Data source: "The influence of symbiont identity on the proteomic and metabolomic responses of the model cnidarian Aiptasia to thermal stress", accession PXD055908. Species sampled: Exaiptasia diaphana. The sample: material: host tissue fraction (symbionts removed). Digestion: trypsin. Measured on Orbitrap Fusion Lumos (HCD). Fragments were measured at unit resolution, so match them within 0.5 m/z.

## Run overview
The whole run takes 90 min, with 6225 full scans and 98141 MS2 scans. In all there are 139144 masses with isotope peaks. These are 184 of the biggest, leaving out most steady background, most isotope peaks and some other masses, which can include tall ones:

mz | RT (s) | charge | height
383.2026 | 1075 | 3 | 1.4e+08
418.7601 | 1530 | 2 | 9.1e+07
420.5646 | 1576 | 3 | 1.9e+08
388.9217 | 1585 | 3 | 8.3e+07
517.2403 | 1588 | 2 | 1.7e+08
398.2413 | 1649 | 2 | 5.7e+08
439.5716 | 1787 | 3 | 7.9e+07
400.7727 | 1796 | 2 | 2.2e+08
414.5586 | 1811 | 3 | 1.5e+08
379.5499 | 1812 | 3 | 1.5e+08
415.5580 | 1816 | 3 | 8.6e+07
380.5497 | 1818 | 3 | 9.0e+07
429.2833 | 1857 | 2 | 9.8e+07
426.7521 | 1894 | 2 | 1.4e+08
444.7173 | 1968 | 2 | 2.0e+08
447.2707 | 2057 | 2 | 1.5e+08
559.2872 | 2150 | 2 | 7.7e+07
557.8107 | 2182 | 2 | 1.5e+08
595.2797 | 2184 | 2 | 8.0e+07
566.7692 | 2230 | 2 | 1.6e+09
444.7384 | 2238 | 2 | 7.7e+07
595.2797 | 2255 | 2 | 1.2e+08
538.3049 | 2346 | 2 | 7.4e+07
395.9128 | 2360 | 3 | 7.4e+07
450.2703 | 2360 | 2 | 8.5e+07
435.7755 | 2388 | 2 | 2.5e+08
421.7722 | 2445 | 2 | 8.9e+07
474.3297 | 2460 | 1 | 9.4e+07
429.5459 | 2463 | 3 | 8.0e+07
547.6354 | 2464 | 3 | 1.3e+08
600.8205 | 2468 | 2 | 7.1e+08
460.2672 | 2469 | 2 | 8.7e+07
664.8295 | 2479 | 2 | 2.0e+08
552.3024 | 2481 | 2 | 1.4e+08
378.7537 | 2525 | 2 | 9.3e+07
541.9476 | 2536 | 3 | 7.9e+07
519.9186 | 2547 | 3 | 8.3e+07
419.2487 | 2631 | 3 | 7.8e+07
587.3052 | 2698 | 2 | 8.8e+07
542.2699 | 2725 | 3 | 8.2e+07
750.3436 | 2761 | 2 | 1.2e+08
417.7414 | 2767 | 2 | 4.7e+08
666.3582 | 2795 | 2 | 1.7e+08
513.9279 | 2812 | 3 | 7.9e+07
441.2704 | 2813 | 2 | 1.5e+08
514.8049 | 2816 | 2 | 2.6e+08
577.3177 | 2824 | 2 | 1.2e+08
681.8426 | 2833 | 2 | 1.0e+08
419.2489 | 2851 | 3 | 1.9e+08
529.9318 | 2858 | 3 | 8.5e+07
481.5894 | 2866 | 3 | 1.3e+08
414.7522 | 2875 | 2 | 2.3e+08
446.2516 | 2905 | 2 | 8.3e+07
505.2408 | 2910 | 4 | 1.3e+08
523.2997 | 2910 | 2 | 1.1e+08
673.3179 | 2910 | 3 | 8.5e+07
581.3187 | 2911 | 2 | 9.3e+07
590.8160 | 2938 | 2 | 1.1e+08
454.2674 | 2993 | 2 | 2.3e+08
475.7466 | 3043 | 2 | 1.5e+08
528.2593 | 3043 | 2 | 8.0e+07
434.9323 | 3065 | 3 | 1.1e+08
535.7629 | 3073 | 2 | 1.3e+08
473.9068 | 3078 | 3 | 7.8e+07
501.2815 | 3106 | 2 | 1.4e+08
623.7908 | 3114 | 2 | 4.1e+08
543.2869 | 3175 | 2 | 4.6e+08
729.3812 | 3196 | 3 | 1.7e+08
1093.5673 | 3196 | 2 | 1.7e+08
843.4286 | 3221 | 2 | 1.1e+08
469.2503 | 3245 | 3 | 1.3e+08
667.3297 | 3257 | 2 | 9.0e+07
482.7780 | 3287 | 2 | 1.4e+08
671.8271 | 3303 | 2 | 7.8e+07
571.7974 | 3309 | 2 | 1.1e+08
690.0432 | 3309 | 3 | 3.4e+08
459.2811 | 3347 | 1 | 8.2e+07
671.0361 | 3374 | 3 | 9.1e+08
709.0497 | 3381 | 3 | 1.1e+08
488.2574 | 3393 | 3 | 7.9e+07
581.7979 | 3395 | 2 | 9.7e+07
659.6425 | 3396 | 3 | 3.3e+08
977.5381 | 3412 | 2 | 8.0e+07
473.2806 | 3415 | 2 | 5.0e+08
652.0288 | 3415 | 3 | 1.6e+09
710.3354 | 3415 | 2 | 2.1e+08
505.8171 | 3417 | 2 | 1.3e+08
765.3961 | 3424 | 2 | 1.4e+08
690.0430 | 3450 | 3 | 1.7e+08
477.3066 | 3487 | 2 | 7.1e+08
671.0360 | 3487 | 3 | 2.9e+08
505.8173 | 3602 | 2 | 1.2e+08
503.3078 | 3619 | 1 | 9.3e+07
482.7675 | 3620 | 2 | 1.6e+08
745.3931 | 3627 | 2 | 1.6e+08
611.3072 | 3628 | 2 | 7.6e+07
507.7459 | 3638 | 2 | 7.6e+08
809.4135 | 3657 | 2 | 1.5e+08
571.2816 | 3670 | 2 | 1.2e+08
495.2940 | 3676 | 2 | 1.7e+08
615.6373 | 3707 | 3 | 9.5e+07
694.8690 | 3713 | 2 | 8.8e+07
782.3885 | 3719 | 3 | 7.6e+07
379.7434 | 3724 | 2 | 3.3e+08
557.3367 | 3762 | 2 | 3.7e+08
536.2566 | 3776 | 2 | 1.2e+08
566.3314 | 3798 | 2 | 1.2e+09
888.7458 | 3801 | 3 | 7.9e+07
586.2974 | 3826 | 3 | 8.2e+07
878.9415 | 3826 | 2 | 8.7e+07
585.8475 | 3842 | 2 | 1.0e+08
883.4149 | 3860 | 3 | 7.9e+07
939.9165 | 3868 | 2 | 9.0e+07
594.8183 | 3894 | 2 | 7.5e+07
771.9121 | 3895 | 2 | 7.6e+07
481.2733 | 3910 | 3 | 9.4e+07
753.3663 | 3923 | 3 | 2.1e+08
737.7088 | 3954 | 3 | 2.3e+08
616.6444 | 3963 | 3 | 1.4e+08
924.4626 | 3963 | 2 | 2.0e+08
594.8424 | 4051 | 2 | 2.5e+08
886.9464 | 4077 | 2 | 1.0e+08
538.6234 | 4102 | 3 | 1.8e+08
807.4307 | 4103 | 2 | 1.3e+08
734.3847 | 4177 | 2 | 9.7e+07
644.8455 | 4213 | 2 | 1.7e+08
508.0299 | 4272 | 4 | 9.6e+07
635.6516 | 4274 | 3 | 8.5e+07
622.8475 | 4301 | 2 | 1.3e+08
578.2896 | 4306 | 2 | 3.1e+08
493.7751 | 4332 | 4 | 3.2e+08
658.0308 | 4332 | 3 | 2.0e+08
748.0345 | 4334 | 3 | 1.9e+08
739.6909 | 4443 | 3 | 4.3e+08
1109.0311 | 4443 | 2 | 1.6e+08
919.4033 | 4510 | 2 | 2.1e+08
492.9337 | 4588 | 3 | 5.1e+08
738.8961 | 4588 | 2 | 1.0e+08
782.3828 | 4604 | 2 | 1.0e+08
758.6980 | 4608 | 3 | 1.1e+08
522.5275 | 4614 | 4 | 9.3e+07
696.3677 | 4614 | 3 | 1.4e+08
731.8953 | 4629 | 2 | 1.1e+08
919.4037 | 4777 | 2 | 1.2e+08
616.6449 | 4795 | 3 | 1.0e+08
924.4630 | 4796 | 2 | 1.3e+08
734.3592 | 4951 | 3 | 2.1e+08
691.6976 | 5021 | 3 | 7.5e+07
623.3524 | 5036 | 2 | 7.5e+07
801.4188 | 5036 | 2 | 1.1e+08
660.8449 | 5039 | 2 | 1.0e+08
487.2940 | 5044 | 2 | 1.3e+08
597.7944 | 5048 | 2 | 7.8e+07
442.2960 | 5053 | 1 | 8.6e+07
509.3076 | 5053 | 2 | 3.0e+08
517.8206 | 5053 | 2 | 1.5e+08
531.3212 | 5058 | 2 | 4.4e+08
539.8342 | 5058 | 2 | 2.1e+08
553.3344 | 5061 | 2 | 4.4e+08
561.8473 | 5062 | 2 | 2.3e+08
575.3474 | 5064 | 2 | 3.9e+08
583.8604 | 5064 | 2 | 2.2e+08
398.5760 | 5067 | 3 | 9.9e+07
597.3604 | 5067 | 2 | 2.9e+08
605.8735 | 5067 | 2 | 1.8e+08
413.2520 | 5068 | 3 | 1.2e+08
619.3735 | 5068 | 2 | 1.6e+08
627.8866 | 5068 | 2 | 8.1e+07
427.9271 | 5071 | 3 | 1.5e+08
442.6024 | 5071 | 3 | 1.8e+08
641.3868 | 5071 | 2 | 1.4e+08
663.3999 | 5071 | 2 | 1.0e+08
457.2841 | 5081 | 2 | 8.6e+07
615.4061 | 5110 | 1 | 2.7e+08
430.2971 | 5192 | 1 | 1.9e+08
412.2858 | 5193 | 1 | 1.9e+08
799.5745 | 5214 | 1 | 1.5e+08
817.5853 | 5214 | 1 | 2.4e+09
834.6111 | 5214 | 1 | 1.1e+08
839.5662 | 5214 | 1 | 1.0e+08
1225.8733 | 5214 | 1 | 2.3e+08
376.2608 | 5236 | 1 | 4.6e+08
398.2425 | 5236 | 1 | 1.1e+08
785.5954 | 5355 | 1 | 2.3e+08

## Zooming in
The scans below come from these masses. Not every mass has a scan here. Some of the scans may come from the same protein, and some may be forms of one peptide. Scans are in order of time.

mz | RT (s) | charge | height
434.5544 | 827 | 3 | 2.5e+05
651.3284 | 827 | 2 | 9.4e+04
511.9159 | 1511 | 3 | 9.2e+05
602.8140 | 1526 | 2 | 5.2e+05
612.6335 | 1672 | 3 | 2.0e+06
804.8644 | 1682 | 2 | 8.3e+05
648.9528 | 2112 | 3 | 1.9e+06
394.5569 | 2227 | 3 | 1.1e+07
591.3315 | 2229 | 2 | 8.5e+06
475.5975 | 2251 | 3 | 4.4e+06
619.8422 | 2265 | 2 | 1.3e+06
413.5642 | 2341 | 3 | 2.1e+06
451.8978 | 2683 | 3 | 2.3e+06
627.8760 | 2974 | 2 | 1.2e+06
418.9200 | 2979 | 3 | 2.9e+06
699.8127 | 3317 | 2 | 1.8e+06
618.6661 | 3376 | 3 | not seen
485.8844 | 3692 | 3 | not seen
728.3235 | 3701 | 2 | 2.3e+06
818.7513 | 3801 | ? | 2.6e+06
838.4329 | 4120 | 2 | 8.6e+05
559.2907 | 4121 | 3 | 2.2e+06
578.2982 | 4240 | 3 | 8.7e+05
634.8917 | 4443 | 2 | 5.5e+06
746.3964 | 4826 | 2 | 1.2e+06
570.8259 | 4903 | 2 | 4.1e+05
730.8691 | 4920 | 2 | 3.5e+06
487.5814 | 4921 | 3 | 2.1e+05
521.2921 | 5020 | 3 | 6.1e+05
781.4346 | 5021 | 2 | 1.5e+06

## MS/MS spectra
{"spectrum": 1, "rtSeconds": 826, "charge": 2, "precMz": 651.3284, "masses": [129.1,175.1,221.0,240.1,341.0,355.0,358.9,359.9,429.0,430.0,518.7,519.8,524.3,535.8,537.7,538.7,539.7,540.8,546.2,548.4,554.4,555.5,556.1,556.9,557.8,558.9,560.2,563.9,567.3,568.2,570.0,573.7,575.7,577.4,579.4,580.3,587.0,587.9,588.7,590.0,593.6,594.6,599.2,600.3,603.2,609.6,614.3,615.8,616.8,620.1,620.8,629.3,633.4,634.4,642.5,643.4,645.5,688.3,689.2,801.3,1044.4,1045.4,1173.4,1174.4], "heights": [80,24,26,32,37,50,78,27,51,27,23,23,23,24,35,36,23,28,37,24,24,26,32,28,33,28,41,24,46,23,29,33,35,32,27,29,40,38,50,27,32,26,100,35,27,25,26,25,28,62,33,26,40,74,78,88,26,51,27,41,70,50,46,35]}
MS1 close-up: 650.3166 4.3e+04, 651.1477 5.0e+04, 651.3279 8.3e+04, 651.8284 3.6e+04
Putative peptide: KENEIQEQQR (confident, 99%)
Source protein: Guanine nucleotide-binding protein subunit gamma (A0A913XIX0)
Annotated peaks:
175.1,y1
240.1,b2-H2O
355.0,b3-NH3
560.2,y4
614.3,b5
642.5,precursor-H2O 2+
688.3,y5
689.2,y5 isotope
801.3,y6
1044.4,y8
1045.4,y8 isotope
1173.4,y9
1174.4,y9 isotope

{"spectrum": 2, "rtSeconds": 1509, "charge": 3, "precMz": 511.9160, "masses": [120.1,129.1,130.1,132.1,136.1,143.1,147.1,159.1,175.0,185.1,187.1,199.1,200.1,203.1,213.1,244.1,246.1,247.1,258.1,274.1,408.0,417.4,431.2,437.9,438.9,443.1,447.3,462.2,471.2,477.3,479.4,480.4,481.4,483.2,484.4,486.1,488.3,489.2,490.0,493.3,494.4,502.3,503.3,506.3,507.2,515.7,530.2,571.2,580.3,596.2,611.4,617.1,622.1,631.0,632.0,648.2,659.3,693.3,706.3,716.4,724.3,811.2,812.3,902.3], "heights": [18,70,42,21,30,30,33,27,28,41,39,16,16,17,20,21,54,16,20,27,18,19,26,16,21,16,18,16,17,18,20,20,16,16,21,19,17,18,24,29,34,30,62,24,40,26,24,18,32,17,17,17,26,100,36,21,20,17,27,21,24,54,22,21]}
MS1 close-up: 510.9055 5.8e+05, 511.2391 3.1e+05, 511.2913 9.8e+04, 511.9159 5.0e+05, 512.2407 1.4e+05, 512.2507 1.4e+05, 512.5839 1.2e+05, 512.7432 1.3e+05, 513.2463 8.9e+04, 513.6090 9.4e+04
Putative peptide: SWTEQDQEVQKR (confident, 99%)
Source protein: Dihydropteridine reductase (A0A913XTN1)
Annotated peaks:
159.1,imm. W
175.0,y1
246.1,a2
274.1,b2
431.2,y3
486.1,b4-H2O
515.7,y8 2+
530.2,y4
580.3,y9 2+
631.0,y10 2+
659.3,y5
902.3,y7

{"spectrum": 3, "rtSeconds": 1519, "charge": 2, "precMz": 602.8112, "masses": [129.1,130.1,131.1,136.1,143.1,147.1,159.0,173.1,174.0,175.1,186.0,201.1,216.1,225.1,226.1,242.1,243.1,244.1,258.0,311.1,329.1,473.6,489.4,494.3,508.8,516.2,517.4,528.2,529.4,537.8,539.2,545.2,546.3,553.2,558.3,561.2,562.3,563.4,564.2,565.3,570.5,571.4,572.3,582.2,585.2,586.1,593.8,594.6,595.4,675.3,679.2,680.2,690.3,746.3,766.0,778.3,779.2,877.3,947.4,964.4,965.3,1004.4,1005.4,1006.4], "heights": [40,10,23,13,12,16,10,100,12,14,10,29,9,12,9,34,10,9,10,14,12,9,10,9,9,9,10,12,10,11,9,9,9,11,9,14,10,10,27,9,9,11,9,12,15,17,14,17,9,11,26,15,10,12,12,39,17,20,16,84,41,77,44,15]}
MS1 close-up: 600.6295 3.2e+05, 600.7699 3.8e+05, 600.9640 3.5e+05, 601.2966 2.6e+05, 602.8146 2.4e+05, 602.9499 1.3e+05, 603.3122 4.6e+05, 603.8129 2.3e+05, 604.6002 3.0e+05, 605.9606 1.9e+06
Putative peptide: TVGGGSAADTLQK (fairly confident, 95%)
Source protein: Peptidase S1 domain-containing protein (A0A913X0X9)
Annotated peaks:
129.1,y1-H2O
147.1,y1
173.1,a2
201.1,b2
258.0,b3
489.4,y4
593.8,precursor-H2O 2+
675.3,y6
746.3,y7
947.4,y10
1004.4,y11
1005.4,y11 isotope

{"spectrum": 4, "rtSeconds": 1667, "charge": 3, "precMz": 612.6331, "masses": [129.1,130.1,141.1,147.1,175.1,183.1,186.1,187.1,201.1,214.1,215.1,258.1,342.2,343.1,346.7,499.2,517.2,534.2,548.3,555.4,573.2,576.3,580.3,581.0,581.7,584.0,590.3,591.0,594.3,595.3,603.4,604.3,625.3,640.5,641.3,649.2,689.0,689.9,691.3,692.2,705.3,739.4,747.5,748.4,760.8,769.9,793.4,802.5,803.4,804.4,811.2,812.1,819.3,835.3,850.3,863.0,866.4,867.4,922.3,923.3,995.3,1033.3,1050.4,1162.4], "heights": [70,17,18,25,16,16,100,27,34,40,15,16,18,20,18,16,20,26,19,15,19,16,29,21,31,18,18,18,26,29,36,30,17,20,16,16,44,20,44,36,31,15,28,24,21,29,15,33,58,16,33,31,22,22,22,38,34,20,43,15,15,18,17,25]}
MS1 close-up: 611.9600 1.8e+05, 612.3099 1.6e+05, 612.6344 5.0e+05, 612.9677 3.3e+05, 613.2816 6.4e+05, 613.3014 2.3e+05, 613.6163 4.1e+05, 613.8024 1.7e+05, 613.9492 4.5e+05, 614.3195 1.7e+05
Putative peptide: NVQITTEQSGEDC[Carbamidomethyl]KVK (confident, 99%)
Source protein: Uncharacterized protein (A0A913X7A3)
Annotated peaks:
129.1,y1-H2O
147.1,y1
186.1,a2
214.1,b2
342.2,b3
534.2,y4
590.3,y10 2+
594.3,b11 2+
649.2,y5
691.3,y12 2+
835.3,y7
922.3,y8
923.3,y8 isotope
1050.4,y9

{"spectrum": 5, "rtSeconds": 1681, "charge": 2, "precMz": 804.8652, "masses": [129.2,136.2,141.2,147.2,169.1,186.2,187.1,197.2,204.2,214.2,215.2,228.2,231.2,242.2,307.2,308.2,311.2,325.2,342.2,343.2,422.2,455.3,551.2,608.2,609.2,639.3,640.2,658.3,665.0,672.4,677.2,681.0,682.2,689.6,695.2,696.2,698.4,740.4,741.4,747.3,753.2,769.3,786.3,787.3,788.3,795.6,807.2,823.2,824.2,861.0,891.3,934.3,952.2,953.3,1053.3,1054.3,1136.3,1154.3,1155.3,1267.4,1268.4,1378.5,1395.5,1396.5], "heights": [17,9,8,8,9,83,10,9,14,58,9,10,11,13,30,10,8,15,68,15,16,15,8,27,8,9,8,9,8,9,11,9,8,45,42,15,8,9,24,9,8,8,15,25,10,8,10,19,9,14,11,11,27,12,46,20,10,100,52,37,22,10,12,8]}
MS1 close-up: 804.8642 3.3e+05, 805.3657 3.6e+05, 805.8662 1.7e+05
Compared with scan 4, the neutral mass is about 227.16 Da lighter. The peaks in common include scan 4's b2, b3 and y1. Shifted by that mass: scan 4's y4 to 307.2 (y2 here), y5 to 422.2 (y3 here), y7 to 608.2 (y5 here), y8 to 695.2 (y6 here), y9 to 823.2 (y7 here).
Putative peptide: NVQITTEQSGEDC[Carbamidomethyl]K (confident, 99%)
Source protein: Uncharacterized protein (A0A913X7A3)
Annotated peaks:
129.2,y1-H2O
147.2,y1
186.2,a2
197.2,b2-NH3
214.2,b2
307.2,y2
325.2,b3-NH3
342.2,b3
422.2,y3
455.3,b4
551.2,y4
608.2,y5
609.2,y5 isotope
639.3,b6-H2O
677.2,y6-H2O
695.2,y6
696.2,y6 isotope
698.4,y12 2+
769.3,b7-NH3
786.3,b7
823.2,y7
824.2,y7 isotope
934.3,y8-H2O
952.2,y8
953.3,y8 isotope
1053.3,y9
1054.3,y9 isotope
1136.3,y10-H2O
1154.3,y10
1155.3,y10 isotope
1267.4,y11
1268.4,y11 isotope
1378.5,y12-NH3
1395.5,y12
1396.5,y12 isotope

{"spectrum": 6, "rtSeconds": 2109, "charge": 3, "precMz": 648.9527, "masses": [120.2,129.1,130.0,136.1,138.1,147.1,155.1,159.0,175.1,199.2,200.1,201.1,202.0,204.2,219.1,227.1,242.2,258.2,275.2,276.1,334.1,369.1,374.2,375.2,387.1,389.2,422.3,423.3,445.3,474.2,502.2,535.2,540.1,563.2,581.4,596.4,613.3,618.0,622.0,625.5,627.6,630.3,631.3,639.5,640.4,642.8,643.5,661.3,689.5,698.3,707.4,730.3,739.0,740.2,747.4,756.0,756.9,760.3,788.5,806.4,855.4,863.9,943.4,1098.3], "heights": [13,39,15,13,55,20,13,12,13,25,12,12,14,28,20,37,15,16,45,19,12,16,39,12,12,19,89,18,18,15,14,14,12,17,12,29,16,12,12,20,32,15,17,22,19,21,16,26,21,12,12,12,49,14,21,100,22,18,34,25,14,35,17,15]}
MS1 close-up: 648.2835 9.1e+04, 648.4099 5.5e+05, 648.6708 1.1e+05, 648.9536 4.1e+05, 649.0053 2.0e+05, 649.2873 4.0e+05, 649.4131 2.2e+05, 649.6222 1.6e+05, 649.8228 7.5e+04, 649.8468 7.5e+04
Putative peptide: AM[Oxidation]DTPEWSNHVGAQEEK (confident, 99%)
Source protein: UspA domain-containing protein (A0A913XP47)
Annotated peaks:
129.1,y1-H2O
147.1,y1
159.0,imm. W
201.1,b2-H2O
219.1,b2
258.2,y2-H2O
276.1,y2
334.1,b3
387.1,y3-H2O
642.8,y11 2+ or b11 2+
661.3,y6 or b6
707.4,y12 2+
756.0,y13 2+
760.3,y7
806.4,y14 2+
863.9,y15 2+

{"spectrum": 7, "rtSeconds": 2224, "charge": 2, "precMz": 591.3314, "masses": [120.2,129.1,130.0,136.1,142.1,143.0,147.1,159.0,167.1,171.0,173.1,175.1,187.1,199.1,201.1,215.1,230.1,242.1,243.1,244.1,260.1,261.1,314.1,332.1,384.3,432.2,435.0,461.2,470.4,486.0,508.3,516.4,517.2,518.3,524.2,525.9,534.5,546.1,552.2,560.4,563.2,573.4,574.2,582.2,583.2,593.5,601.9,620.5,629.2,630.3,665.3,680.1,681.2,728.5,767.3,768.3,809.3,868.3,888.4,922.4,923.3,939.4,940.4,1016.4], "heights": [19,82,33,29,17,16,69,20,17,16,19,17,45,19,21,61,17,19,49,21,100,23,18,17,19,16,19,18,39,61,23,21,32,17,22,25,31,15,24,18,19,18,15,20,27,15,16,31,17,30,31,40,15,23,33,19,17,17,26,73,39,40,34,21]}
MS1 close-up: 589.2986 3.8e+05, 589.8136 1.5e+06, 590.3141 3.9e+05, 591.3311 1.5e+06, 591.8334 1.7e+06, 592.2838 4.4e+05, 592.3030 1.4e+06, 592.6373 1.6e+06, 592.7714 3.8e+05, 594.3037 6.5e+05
Putative peptide: LEATHIAADIK (confident, 99%)
Source protein: UspA domain-containing protein (A0A913XP47)
Annotated peaks:
129.1,y1-H2O
147.1,y1
215.1,a2
242.1,y2-H2O
243.1,b2
260.1,y2
314.1,b3
384.3,y7 2+
435.0,y8 2+
470.4,y9 2+
517.2,y5
524.2,a5
552.2,b5
582.2,precursor-H2O 2+
630.3,y6
665.3,b6
767.3,y7
768.3,y7 isotope
868.3,y8
922.4,b9
923.3,b9 isotope
939.4,y9

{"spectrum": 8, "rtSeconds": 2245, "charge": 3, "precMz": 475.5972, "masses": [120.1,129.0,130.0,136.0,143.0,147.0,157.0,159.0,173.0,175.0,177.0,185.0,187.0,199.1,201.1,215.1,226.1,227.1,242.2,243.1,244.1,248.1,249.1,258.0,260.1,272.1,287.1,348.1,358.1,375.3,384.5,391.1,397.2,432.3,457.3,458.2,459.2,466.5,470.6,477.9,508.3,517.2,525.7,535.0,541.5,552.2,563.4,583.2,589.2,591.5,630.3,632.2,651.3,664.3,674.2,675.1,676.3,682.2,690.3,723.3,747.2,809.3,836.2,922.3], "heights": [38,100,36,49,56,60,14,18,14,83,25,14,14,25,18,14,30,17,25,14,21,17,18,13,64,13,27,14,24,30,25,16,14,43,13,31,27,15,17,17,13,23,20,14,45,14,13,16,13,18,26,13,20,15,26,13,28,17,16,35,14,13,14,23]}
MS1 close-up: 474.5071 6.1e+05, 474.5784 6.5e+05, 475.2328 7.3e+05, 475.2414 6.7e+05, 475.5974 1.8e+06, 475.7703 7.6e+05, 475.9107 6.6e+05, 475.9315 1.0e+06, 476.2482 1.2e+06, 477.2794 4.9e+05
Relative to scan 7, this peptide measures about 243.12 Da heavier. The peaks in common include scan 7's y1, y2, y5, y6 and y7 2+. Shifted by that mass, divided by the ion's charge: scan 7's y9 2+ to 591.5 (y11 2+ here).
Putative peptide: DKLEATHIAADIK (confident, 99%)
Source protein: UspA domain-containing protein (A0A913XP47)
Annotated peaks:
129.0,y1-H2O
147.0,y1
226.1,b2-H2O
242.2,y2-H2O
244.1,b2
260.1,y2
375.3,y3
384.5,y7 2+
458.2,a4
517.2,y5
525.7,b10 2+ or y10-H2O 2+
535.0,y10 2+
583.2,b11 2+
591.5,y11 2+
630.3,y6

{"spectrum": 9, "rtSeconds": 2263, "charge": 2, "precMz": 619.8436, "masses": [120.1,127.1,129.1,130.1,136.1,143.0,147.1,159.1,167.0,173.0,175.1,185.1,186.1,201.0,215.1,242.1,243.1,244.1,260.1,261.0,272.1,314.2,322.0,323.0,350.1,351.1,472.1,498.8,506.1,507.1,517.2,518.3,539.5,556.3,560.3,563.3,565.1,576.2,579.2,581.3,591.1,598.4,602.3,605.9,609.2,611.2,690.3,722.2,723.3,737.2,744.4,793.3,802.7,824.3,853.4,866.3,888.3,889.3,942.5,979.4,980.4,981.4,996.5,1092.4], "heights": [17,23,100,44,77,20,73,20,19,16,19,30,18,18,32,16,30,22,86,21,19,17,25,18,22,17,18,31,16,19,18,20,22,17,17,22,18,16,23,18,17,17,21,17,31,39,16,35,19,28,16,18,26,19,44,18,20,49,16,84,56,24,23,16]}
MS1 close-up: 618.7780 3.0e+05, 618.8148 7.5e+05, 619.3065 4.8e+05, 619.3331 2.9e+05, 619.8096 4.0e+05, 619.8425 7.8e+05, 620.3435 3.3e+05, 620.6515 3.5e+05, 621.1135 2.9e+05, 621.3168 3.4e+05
Against scan 7, this peptide measures about 57.02 Da heavier. Shared peaks include that scan's b2, b3, y1, y2 and y5. Shifted by that mass: scan 7's b5 to 609.2, b6 to 722.2, b9 to 979.4, y7 to 824.3, y9 to 996.5.
Putative peptide: LEATH[Carbamidomethyl]IAADIK (leaning, 75%); anything else (doubtful, 25%)
Source protein: UspA domain-containing protein (A0A913XP47), if the peptide is right
Annotated peaks:
129.1,y1-H2O
147.1,y1
215.1,a2
242.1,y2-H2O
243.1,b2
260.1,y2
314.2,b3
498.8,y9 2+
517.2,y5
563.3,y10 2+
591.1,b5-H2O
609.2,b5
611.2,precursor-H2O 2+
722.2,b6
723.3,b6 isotope
793.3,b7
824.3,y7
979.4,b9
980.4,b9 isotope
996.5,y9
1092.4,b10

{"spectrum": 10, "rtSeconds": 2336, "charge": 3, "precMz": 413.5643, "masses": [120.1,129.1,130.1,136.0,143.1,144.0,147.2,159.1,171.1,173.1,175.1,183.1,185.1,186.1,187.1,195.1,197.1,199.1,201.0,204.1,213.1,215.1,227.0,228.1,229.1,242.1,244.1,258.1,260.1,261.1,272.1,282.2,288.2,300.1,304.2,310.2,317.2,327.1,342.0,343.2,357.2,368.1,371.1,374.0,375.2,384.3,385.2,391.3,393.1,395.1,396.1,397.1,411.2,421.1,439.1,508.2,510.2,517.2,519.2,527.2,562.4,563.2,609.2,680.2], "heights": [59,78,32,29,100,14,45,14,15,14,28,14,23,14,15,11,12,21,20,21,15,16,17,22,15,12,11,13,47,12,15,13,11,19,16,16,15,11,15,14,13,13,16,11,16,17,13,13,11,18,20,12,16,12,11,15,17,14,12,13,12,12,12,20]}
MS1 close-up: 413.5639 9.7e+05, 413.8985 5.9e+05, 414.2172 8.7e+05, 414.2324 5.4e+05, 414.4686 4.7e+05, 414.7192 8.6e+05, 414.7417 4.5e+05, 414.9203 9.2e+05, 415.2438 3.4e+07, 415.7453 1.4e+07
Putative peptide: [Carbamidomethyl]-LEATHIAADIK (tentative, 45%); LE[Carbamidomethyl]ATHIAADIK (doubtful, 30%); anything else (doubtful, 25%)
The fragments leave the site open.
Source protein: UspA domain-containing protein (A0A913XP47), if the peptide is right
Annotated peaks for the leading candidate:
129.1,y1-H2O
143.1,a1
147.2,y1
171.1,b1
260.1,y2
300.1,b2
371.1,b3
375.2,y3
384.3,y7 2+
517.2,y5
609.2,b5

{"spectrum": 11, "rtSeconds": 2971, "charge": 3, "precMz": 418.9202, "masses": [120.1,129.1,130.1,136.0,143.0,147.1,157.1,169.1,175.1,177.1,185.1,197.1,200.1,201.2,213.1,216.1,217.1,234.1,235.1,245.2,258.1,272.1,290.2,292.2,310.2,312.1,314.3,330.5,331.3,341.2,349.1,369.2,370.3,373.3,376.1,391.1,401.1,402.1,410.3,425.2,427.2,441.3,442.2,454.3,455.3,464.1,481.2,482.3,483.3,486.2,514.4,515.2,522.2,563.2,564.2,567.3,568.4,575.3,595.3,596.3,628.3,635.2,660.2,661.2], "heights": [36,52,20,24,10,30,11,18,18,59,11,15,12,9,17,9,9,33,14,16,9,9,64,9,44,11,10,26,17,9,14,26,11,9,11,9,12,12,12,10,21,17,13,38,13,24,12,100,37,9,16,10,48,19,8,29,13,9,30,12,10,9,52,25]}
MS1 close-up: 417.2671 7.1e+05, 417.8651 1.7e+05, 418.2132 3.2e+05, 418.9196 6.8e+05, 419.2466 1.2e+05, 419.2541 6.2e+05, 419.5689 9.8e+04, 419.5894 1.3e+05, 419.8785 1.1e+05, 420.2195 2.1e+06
Putative peptide: RIVLLPVDDSK (confident, 99%)
Source protein: UspA domain-containing protein (A0A913XP47)
Annotated peaks:
129.1,a1 or y1-H2O
147.1,y1
185.1,b3 2+
216.1,y2-H2O
217.1,y2-NH3
234.1,y2
341.2,a3
349.1,y3
369.2,b3
454.3,b8 2+ or a4
464.1,y4
482.3,b4
483.3,b4 isotope
563.2,y5
564.2,y5 isotope
595.3,b5
596.3,b5 isotope
660.2,y6
661.2,y6 isotope

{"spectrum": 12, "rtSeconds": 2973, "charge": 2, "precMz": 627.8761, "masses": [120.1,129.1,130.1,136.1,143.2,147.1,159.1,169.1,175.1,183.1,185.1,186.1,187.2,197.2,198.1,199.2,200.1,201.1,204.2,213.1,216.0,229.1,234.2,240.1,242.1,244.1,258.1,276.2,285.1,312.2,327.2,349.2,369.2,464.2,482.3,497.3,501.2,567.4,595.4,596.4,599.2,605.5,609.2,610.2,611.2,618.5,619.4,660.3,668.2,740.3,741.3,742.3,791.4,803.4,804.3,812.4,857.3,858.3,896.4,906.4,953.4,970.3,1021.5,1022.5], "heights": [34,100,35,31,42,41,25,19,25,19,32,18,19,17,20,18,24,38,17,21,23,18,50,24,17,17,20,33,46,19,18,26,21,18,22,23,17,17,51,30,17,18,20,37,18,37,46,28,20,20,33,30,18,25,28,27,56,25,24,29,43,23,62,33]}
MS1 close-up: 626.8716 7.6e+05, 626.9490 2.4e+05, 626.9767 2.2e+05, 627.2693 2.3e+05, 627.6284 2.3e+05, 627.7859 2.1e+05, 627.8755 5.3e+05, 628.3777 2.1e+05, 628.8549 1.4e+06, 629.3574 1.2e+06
The same neutral mass as scan 11, at another charge and at about the same time. Recurring here: that scan's b3, b4, b5, y1, y2, y3, y4 and y6.
Putative peptide: RIVLLPVDDSK (confident, 99%)
Source protein: UspA domain-containing protein (A0A913XP47)
Annotated peaks:
129.1,a1 or y1-H2O
147.1,y1
216.0,y2-H2O
234.2,y2
242.1,a2
349.2,y3
369.2,b3
464.2,y4
482.3,b4
567.4,a5
595.4,b5
660.3,y6
791.4,b7
906.4,b8
1021.5,b9
1022.5,b9 isotope

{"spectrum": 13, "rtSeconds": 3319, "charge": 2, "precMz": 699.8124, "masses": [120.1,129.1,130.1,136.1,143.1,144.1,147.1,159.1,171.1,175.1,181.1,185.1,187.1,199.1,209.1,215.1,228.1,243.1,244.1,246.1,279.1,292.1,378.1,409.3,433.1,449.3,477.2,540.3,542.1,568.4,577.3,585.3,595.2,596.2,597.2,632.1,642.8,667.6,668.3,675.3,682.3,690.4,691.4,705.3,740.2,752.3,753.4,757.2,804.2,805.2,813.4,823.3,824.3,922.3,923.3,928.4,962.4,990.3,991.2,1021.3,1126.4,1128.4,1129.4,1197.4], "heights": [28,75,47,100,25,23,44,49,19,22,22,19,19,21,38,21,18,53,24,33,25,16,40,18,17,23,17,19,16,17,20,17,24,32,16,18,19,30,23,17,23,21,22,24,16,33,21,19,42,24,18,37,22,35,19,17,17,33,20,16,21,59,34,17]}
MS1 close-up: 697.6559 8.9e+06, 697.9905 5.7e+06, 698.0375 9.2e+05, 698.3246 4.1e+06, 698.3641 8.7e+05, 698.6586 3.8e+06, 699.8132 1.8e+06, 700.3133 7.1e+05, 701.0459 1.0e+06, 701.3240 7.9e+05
Putative peptide: HAM[Oxidation]DAFDWYVK (fairly confident, 95%)
Source protein: UspA domain-containing protein (A0A913XP47)
Annotated peaks:
120.1,imm. F
129.1,y1-H2O
136.1,imm. Y
147.1,y1
159.1,imm. W
181.1,a2
209.1,b2
228.1,y2-H2O
246.1,y2
409.3,y3
542.1,b5
577.3,y4-H2O or b9 2+
595.2,y4
596.2,y9 2+
804.2,b7
805.2,b7 isotope
928.4,y7
962.4,a8
990.3,b8
991.2,b8 isotope

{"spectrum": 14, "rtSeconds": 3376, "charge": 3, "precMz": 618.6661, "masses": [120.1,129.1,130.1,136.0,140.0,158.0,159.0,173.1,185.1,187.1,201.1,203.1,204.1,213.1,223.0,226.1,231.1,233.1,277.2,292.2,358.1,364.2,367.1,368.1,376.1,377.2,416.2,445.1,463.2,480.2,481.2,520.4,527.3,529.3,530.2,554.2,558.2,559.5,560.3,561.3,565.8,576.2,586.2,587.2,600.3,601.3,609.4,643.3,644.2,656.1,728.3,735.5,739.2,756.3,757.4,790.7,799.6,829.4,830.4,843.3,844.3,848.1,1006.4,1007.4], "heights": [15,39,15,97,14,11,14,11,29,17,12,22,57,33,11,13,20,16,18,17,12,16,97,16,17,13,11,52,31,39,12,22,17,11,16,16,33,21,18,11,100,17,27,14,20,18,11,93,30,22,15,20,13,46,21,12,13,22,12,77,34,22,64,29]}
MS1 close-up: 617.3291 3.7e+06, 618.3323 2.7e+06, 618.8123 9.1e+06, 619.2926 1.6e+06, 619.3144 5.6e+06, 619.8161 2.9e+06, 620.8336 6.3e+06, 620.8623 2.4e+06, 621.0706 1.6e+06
Putative peptide: ASPQEDDAPLTQALLKR isolated at M+1 (confident, 99%)
Source protein: DZF domain-containing protein (A0A913XAQ4)
Annotated peaks:
159.0,b2
416.2,y3
520.4,y9 2+
529.3,y4
565.8,y15 3+
600.3,y5
728.3,y6
735.5,y13 2+
799.6,y14 2+
829.4,y7
830.4,y7 isotope
848.1,y15 2+

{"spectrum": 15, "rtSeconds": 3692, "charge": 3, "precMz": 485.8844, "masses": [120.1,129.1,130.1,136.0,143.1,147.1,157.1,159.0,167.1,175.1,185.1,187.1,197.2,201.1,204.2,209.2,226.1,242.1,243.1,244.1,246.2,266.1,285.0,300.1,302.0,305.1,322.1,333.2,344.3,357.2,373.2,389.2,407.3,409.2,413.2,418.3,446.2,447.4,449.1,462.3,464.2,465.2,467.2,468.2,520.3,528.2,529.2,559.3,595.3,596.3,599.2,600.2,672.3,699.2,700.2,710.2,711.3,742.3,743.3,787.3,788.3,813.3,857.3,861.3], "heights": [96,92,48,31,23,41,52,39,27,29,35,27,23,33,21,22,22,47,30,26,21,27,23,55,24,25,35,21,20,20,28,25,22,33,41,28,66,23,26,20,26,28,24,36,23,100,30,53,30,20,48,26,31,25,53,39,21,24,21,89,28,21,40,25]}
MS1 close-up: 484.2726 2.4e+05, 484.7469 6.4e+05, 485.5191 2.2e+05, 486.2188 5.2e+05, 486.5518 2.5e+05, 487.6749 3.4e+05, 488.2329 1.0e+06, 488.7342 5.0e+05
Putative peptide: [Carbamidomethyl]-HAM[Oxidation]DAFDWYVK (tentative, 40%); H[Carbamidomethyl]AM[Oxidation]DAFDWYVK (doubtful, 30%); anything else (doubtful, 30%)
The fragments leave the site open.
Source protein: UspA domain-containing protein (A0A913XP47), if the peptide is right
Annotated peaks for the leading candidate:
120.1,imm. F
129.1,y1-H2O
136.0,imm. Y
147.1,y1
159.0,imm. W
167.1,a1
246.2,y2
266.1,b2
300.1,b5 2+
409.2,y3
413.2,b3
465.2,y7 2+
528.2,b4
529.2,b4 isotope
595.3,y4
599.2,b5
710.2,y5
711.3,y5 isotope
857.3,y6
861.3,b7

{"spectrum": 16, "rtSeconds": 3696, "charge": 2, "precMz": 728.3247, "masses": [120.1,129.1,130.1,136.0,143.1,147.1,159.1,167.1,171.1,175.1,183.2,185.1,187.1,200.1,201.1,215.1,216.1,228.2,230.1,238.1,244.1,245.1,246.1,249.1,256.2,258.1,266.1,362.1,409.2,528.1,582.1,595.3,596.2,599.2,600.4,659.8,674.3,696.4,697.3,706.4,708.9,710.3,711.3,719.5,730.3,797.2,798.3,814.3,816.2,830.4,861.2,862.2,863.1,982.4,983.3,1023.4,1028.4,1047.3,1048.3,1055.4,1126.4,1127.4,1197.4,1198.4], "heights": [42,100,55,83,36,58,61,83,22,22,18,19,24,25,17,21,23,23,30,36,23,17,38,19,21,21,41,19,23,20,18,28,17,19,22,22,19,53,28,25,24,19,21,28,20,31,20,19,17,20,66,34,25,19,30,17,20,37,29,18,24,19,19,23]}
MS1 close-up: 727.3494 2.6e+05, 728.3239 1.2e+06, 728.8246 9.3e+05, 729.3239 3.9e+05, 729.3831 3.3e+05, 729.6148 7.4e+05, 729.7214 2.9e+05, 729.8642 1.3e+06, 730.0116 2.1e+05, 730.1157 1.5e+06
Putative peptide: H[Carbamidomethyl]AM[Oxidation]DAFDWYVK (tentative, 50%); [Carbamidomethyl]-HAM[Oxidation]DAFDWYVK (doubtful, 5%); anything else (tentative, 45%)
The fragments leave the site open.
Source protein: UspA domain-containing protein (A0A913XP47), if the peptide is right
Annotated peaks for the leading candidate:
120.1,imm. F
129.1,y1-H2O
136.0,imm. Y
147.1,y1
159.1,imm. W
167.1,a1
228.2,y2-H2O
238.1,a2
246.1,y2
266.1,b2
409.2,y3
528.1,b4
595.3,y4
599.2,b5
710.3,y5
719.5,precursor-H2O 2+
861.2,b7
862.2,b7 isotope
1047.3,b8
1048.3,b8 isotope

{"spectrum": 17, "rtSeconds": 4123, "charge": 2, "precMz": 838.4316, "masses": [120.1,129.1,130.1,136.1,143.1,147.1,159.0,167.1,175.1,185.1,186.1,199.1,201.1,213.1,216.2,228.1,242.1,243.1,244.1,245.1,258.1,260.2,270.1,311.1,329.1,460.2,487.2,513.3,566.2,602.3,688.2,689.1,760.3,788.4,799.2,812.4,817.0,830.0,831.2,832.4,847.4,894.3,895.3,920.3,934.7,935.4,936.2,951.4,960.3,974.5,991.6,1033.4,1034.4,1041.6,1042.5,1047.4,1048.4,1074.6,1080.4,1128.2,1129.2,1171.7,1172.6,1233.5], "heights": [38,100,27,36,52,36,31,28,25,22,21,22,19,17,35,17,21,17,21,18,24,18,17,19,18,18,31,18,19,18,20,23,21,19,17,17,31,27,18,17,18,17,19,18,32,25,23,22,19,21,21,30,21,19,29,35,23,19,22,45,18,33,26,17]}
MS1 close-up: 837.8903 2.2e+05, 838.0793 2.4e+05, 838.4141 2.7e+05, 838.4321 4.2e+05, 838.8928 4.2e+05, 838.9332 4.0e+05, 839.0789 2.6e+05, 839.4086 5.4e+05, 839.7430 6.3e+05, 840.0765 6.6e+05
Putative peptide: SKLNWSEELEEAIK (confident, 99%)
Source protein: Uncharacterized protein (A0A913YRT9)
Annotated peaks:
129.1,y1-H2O
147.1,y1
159.0,imm. W
199.1,b2-NH3
216.2,b2
242.1,y2-H2O
260.2,y2
311.1,b3-H2O
329.1,b3
460.2,y4
960.3,y8
974.5,b8
1047.4,y9
1048.4,y9 isotope
1233.5,y10

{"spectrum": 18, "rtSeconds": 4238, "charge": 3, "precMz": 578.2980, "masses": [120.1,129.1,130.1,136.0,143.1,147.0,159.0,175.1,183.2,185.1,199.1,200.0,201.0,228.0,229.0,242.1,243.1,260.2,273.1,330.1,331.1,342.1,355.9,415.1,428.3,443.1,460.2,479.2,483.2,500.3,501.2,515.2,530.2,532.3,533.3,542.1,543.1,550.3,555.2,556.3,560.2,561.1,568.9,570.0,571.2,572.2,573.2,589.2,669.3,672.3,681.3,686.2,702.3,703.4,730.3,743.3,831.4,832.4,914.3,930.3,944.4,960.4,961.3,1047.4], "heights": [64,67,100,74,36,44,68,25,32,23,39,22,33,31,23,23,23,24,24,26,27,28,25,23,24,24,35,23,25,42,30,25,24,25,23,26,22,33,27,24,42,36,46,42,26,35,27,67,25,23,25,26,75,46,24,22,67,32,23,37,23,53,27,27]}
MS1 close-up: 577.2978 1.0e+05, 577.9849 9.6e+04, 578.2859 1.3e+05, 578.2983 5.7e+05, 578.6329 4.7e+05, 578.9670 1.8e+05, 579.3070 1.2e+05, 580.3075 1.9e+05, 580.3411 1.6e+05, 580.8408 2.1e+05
Relative to scan 17, this peptide measures about 57.02 Da heavier. The peaks in common include that scan's y1, y2, y4, y8 and y9. Moved by the same mass: that scan's b2 to 273.1.
Putative peptide: [Carbamidomethyl]-SKLNWSEELEEAIK (tentative, 55%); SK[Carbamidomethyl]LNWSEELEEAIK (doubtful, 10%); anything else (doubtful, 35%)
The fragments leave the site open.
Source protein: Uncharacterized protein (A0A913YRT9), if the peptide is right
Annotated peaks for the leading candidate:
147.0,y1
159.0,imm. W
242.1,y2-H2O
260.2,y2
273.1,b2
331.1,y3
460.2,y4
483.2,b4-NH3
500.3,b4
515.2,y9-H2O 2+
589.2,y5
669.3,b5-NH3
686.2,b5
702.3,y6
831.4,y7
832.4,y7 isotope
960.4,y8
961.3,y8 isotope
1047.4,y9

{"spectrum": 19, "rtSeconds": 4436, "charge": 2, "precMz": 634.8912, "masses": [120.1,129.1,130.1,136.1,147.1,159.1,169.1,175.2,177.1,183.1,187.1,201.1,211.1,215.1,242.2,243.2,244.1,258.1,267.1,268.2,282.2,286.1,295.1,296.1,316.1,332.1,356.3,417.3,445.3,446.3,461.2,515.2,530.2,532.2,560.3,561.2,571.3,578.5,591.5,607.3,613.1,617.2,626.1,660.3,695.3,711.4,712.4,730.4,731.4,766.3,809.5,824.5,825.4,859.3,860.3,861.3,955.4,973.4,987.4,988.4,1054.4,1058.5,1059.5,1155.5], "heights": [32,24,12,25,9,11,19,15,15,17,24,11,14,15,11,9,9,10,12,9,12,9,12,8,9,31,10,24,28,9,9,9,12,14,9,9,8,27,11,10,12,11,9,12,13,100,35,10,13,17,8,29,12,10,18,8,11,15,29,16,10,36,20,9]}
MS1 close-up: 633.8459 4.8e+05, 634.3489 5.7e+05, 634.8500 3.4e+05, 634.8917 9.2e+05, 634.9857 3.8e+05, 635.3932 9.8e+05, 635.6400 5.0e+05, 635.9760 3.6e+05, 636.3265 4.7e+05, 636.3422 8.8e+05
Putative peptide: LPAYLPVQLVR (confident, 99%)
Source protein: Ubiquitin carboxyl-terminal hydrolase (A0A913XF12)
Annotated peaks:
136.1,imm. Y
175.2,y1
183.1,a2
211.1,b2
282.2,b3
356.3,y6 2+
417.3,a4
445.3,b4
446.3,b4 isotope
515.2,y4
578.5,y10 2+
626.1,precursor-H2O 2+
711.4,y6
712.4,y6 isotope
824.5,y7
825.4,y7 isotope
987.4,y8
988.4,y8 isotope
1058.5,y9
1059.5,y9 isotope
1155.5,y10

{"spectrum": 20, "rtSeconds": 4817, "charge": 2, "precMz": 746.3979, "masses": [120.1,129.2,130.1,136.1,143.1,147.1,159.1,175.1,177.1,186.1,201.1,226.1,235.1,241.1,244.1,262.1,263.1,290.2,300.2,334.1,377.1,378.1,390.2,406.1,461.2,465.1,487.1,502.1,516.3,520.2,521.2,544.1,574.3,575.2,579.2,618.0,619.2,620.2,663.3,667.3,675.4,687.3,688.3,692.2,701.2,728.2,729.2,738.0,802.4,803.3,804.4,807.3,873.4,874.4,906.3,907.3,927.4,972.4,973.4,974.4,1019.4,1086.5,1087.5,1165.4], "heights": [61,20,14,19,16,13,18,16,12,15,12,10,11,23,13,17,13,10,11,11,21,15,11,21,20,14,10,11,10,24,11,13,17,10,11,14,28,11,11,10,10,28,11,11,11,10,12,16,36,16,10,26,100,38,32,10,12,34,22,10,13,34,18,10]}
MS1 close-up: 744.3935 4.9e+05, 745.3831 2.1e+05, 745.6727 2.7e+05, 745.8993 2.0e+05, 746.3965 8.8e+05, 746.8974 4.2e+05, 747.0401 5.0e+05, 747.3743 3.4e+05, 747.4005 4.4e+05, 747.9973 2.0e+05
Putative peptide: [Acetyl]-TDFNVADLIASKR (confident, 99%)
Source protein: Thymidine phosphorylase (A0A913XHI1)
Annotated peaks:
120.1,imm. F
175.1,y1
241.1,b2-H2O
390.2,y3
406.1,b3
461.2,y4
502.1,b4-H2O
520.2,b4
521.2,b4 isotope
574.3,y5
619.2,b5
620.2,b5 isotope
687.3,y6
688.3,y6 isotope
802.4,y7
803.3,y7 isotope
873.4,y8
874.4,y8 isotope
972.4,y9
973.4,y9 isotope
1086.5,y10
1087.5,y10 isotope

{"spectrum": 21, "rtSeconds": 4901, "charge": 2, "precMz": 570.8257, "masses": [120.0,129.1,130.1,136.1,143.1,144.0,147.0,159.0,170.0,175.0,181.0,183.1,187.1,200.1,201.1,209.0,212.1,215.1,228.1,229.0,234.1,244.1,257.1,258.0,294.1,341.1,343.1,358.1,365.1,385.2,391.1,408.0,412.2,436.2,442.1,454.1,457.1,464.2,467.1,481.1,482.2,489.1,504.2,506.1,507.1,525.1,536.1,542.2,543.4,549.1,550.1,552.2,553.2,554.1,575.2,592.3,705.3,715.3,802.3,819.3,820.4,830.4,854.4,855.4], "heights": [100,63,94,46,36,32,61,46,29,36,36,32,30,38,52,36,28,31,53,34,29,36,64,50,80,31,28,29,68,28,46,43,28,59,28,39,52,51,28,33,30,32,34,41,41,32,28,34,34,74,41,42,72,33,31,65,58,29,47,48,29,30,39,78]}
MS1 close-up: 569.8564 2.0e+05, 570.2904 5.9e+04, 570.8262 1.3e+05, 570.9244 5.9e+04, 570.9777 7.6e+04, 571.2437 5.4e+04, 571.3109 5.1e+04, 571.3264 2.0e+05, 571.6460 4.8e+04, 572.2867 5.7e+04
Putative peptide: [Gln->pyro-Glu]-QPLNIQVAFK (confident, 99%)
Source protein: DZF domain-containing protein (A0A913XAQ4)
Annotated peaks:
120.0,imm. F
147.0,y1
181.0,a2
209.0,b2
294.1,y2 or a3
365.1,y3
436.2,b4
464.2,y4
467.1,y8 2+
549.1,b5
592.3,y5
705.3,y6
819.3,y7
820.4,y7 isotope

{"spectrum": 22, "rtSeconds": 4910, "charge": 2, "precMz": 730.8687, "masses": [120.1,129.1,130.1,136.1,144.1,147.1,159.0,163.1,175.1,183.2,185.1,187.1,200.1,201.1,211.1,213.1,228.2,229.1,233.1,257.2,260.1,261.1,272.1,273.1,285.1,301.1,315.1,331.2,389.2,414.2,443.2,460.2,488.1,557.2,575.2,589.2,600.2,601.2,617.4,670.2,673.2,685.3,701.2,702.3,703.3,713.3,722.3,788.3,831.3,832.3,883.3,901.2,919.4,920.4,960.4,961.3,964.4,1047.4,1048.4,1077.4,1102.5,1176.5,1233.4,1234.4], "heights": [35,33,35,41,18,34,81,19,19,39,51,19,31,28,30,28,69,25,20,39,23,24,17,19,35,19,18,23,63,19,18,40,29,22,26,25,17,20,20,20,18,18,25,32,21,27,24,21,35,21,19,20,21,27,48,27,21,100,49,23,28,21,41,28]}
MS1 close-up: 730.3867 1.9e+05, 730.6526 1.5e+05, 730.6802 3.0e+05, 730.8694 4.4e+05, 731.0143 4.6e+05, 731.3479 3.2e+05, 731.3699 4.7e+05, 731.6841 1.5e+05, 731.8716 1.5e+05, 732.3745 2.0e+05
Compared with scan 17, the neutral mass is about 215.13 Da lighter. Recurring here: that scan's y1, y2, y4, y8, y9 and y10.
Putative peptide: LNWSEELEEAIK (confident, 99%)
Source protein: Uncharacterized protein (A0A913YRT9)
Annotated peaks:
129.1,y1-H2O
147.1,y1
159.0,imm. W
200.1,a2
211.1,b2-NH3
228.2,b2
260.1,y2
331.2,y3
414.2,b3
443.2,y4-NH3
460.2,y4
589.2,y5
617.4,y10 2+
685.3,y6-NH3
702.3,y6
831.3,y7
832.3,y7 isotope
960.4,y8
961.3,y8 isotope
1047.4,y9
1048.4,y9 isotope
1233.4,y10
1234.4,y10 isotope

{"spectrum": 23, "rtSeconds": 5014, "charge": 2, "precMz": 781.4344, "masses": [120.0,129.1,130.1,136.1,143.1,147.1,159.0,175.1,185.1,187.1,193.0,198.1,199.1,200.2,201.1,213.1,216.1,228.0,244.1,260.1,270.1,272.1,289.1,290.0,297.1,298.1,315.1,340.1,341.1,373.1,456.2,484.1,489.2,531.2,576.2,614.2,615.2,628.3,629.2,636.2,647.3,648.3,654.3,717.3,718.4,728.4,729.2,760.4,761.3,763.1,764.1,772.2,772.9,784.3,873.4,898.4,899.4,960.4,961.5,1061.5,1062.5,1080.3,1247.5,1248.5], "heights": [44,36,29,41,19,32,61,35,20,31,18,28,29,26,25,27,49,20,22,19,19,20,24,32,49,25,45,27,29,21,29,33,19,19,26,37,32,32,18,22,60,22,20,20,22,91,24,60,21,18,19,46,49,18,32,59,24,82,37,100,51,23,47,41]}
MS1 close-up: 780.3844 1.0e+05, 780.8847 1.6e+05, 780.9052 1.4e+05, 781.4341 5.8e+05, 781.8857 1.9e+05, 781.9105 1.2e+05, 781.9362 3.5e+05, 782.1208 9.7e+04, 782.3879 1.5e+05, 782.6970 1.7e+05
Putative peptide: QSVWTSLIASSIAAK (confident, 99%)
Source protein: Dihydropteridine reductase (A0A913XTN1)
Annotated peaks:
129.1,y1-H2O
147.1,y1
159.0,imm. W
198.1,b2-H2O
199.1,b2-NH3
216.1,b2
272.1,y3-NH3
289.1,y3
297.1,b3-H2O
315.1,b3
484.1,b4-NH3
489.2,y5
531.2,y11 2+
576.2,y6
647.3,y7
648.3,y7 isotope
717.3,y14 2+
760.4,y8
761.3,y8 isotope
772.2,precursor-H2O 2+
784.3,b7-H2O
873.4,y9
960.4,y10
961.5,y10 isotope
1061.5,y11
1062.5,y11 isotope
1247.5,y12
1248.5,y12 isotope

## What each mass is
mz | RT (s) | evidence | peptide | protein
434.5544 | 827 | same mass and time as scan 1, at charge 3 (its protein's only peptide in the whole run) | KENEIQEQQR | Guanine nucleotide-binding protein subunit gamma (A0A913XIX0) (rests on one peptide)
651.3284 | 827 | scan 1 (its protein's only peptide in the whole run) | KENEIQEQQR | Guanine nucleotide-binding protein subunit gamma (A0A913XIX0) (rests on one peptide)
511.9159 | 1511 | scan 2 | SWTEQDQEVQKR | Dihydropteridine reductase (A0A913XTN1)
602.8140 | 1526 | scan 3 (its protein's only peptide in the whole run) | TVGGGSAADTLQK | Peptidase S1 domain-containing protein (A0A913X0X9) (rests on one peptide)
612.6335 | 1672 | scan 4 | NVQITTEQSGEDC[Carbamidomethyl]KVK | Uncharacterized protein (A0A913X7A3)
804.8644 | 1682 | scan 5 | NVQITTEQSGEDC[Carbamidomethyl]K | Uncharacterized protein (A0A913X7A3)
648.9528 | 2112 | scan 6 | AM[Oxidation]DTPEWSNHVGAQEEK | UspA domain-containing protein (A0A913XP47)
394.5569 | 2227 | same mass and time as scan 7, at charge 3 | LEATHIAADIK | UspA domain-containing protein (A0A913XP47)
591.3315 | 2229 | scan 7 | LEATHIAADIK | UspA domain-containing protein (A0A913XP47)
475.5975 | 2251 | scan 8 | DKLEATHIAADIK | UspA domain-containing protein (A0A913XP47)
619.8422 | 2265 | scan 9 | LEATH[Carbamidomethyl]IAADIK (uncertain) | UspA domain-containing protein (A0A913XP47), if the peptide is right
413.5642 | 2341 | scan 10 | [Carbamidomethyl]-LEATHIAADIK (only a guess) | UspA domain-containing protein (A0A913XP47), if the peptide is right
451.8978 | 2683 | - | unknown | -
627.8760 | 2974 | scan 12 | RIVLLPVDDSK | UspA domain-containing protein (A0A913XP47)
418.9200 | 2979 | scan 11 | RIVLLPVDDSK | UspA domain-containing protein (A0A913XP47)
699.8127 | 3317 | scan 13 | HAM[Oxidation]DAFDWYVK | UspA domain-containing protein (A0A913XP47)
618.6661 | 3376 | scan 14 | ASPQEDDAPLTQALLKR isolated at M+1 | DZF domain-containing protein (A0A913XAQ4)
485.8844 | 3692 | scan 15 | [Carbamidomethyl]-HAM[Oxidation]DAFDWYVK (only a guess) | UspA domain-containing protein (A0A913XP47), if the peptide is right
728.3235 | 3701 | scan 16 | H[Carbamidomethyl]AM[Oxidation]DAFDWYVK (only a guess) | UspA domain-containing protein (A0A913XP47), if the peptide is right
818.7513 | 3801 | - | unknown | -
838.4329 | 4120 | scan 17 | SKLNWSEELEEAIK | Uncharacterized protein (A0A913YRT9)
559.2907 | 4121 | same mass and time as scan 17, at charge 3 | SKLNWSEELEEAIK | Uncharacterized protein (A0A913YRT9)
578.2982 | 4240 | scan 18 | [Carbamidomethyl]-SKLNWSEELEEAIK (uncertain) | Uncharacterized protein (A0A913YRT9), if the peptide is right
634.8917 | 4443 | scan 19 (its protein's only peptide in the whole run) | LPAYLPVQLVR | Ubiquitin carboxyl-terminal hydrolase (A0A913XF12) (rests on one peptide)
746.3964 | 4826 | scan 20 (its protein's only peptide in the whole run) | [Acetyl]-TDFNVADLIASKR | Thymidine phosphorylase (A0A913XHI1) (rests on one peptide)
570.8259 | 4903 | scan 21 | [Gln->pyro-Glu]-QPLNIQVAFK | DZF domain-containing protein (A0A913XAQ4)
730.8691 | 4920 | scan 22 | LNWSEELEEAIK | Uncharacterized protein (A0A913YRT9)
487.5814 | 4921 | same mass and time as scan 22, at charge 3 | LNWSEELEEAIK | Uncharacterized protein (A0A913YRT9)
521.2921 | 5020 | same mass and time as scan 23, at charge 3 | QSVWTSLIASSIAAK | Dihydropteridine reductase (A0A913XTN1)
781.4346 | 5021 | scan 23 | QSVWTSLIASSIAAK | Dihydropteridine reductase (A0A913XTN1)

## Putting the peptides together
- Scans 2 and 23: 2 peptides of Dihydropteridine reductase (A0A913XTN1). These scans cover residues 56-67 and 107-121 of its 244 residues.
- Scans 4 and 5: 2 peptides of Uncharacterized protein (A0A913X7A3). These scans cover residues 120-135 of its 265 residues.
- Scans 6, 7, 8, 11, 12 and 13: 5 peptides of UspA domain-containing protein (A0A913XP47). These scans cover residues 8-29, 54-70 and 80-92 of its 150 residues. Scans 9, 10, 15 and 16 may belong here too.
- Scans 14 and 21: 2 peptides of DZF domain-containing protein (A0A913XAQ4). These scans cover residues 110-126 and 333-342 of its 468 residues.
- Scans 17 and 22: 2 peptides of Uncharacterized protein (A0A913YRT9). These scans cover residues 262-275 of its 640 residues. Scan 18 may belong here too.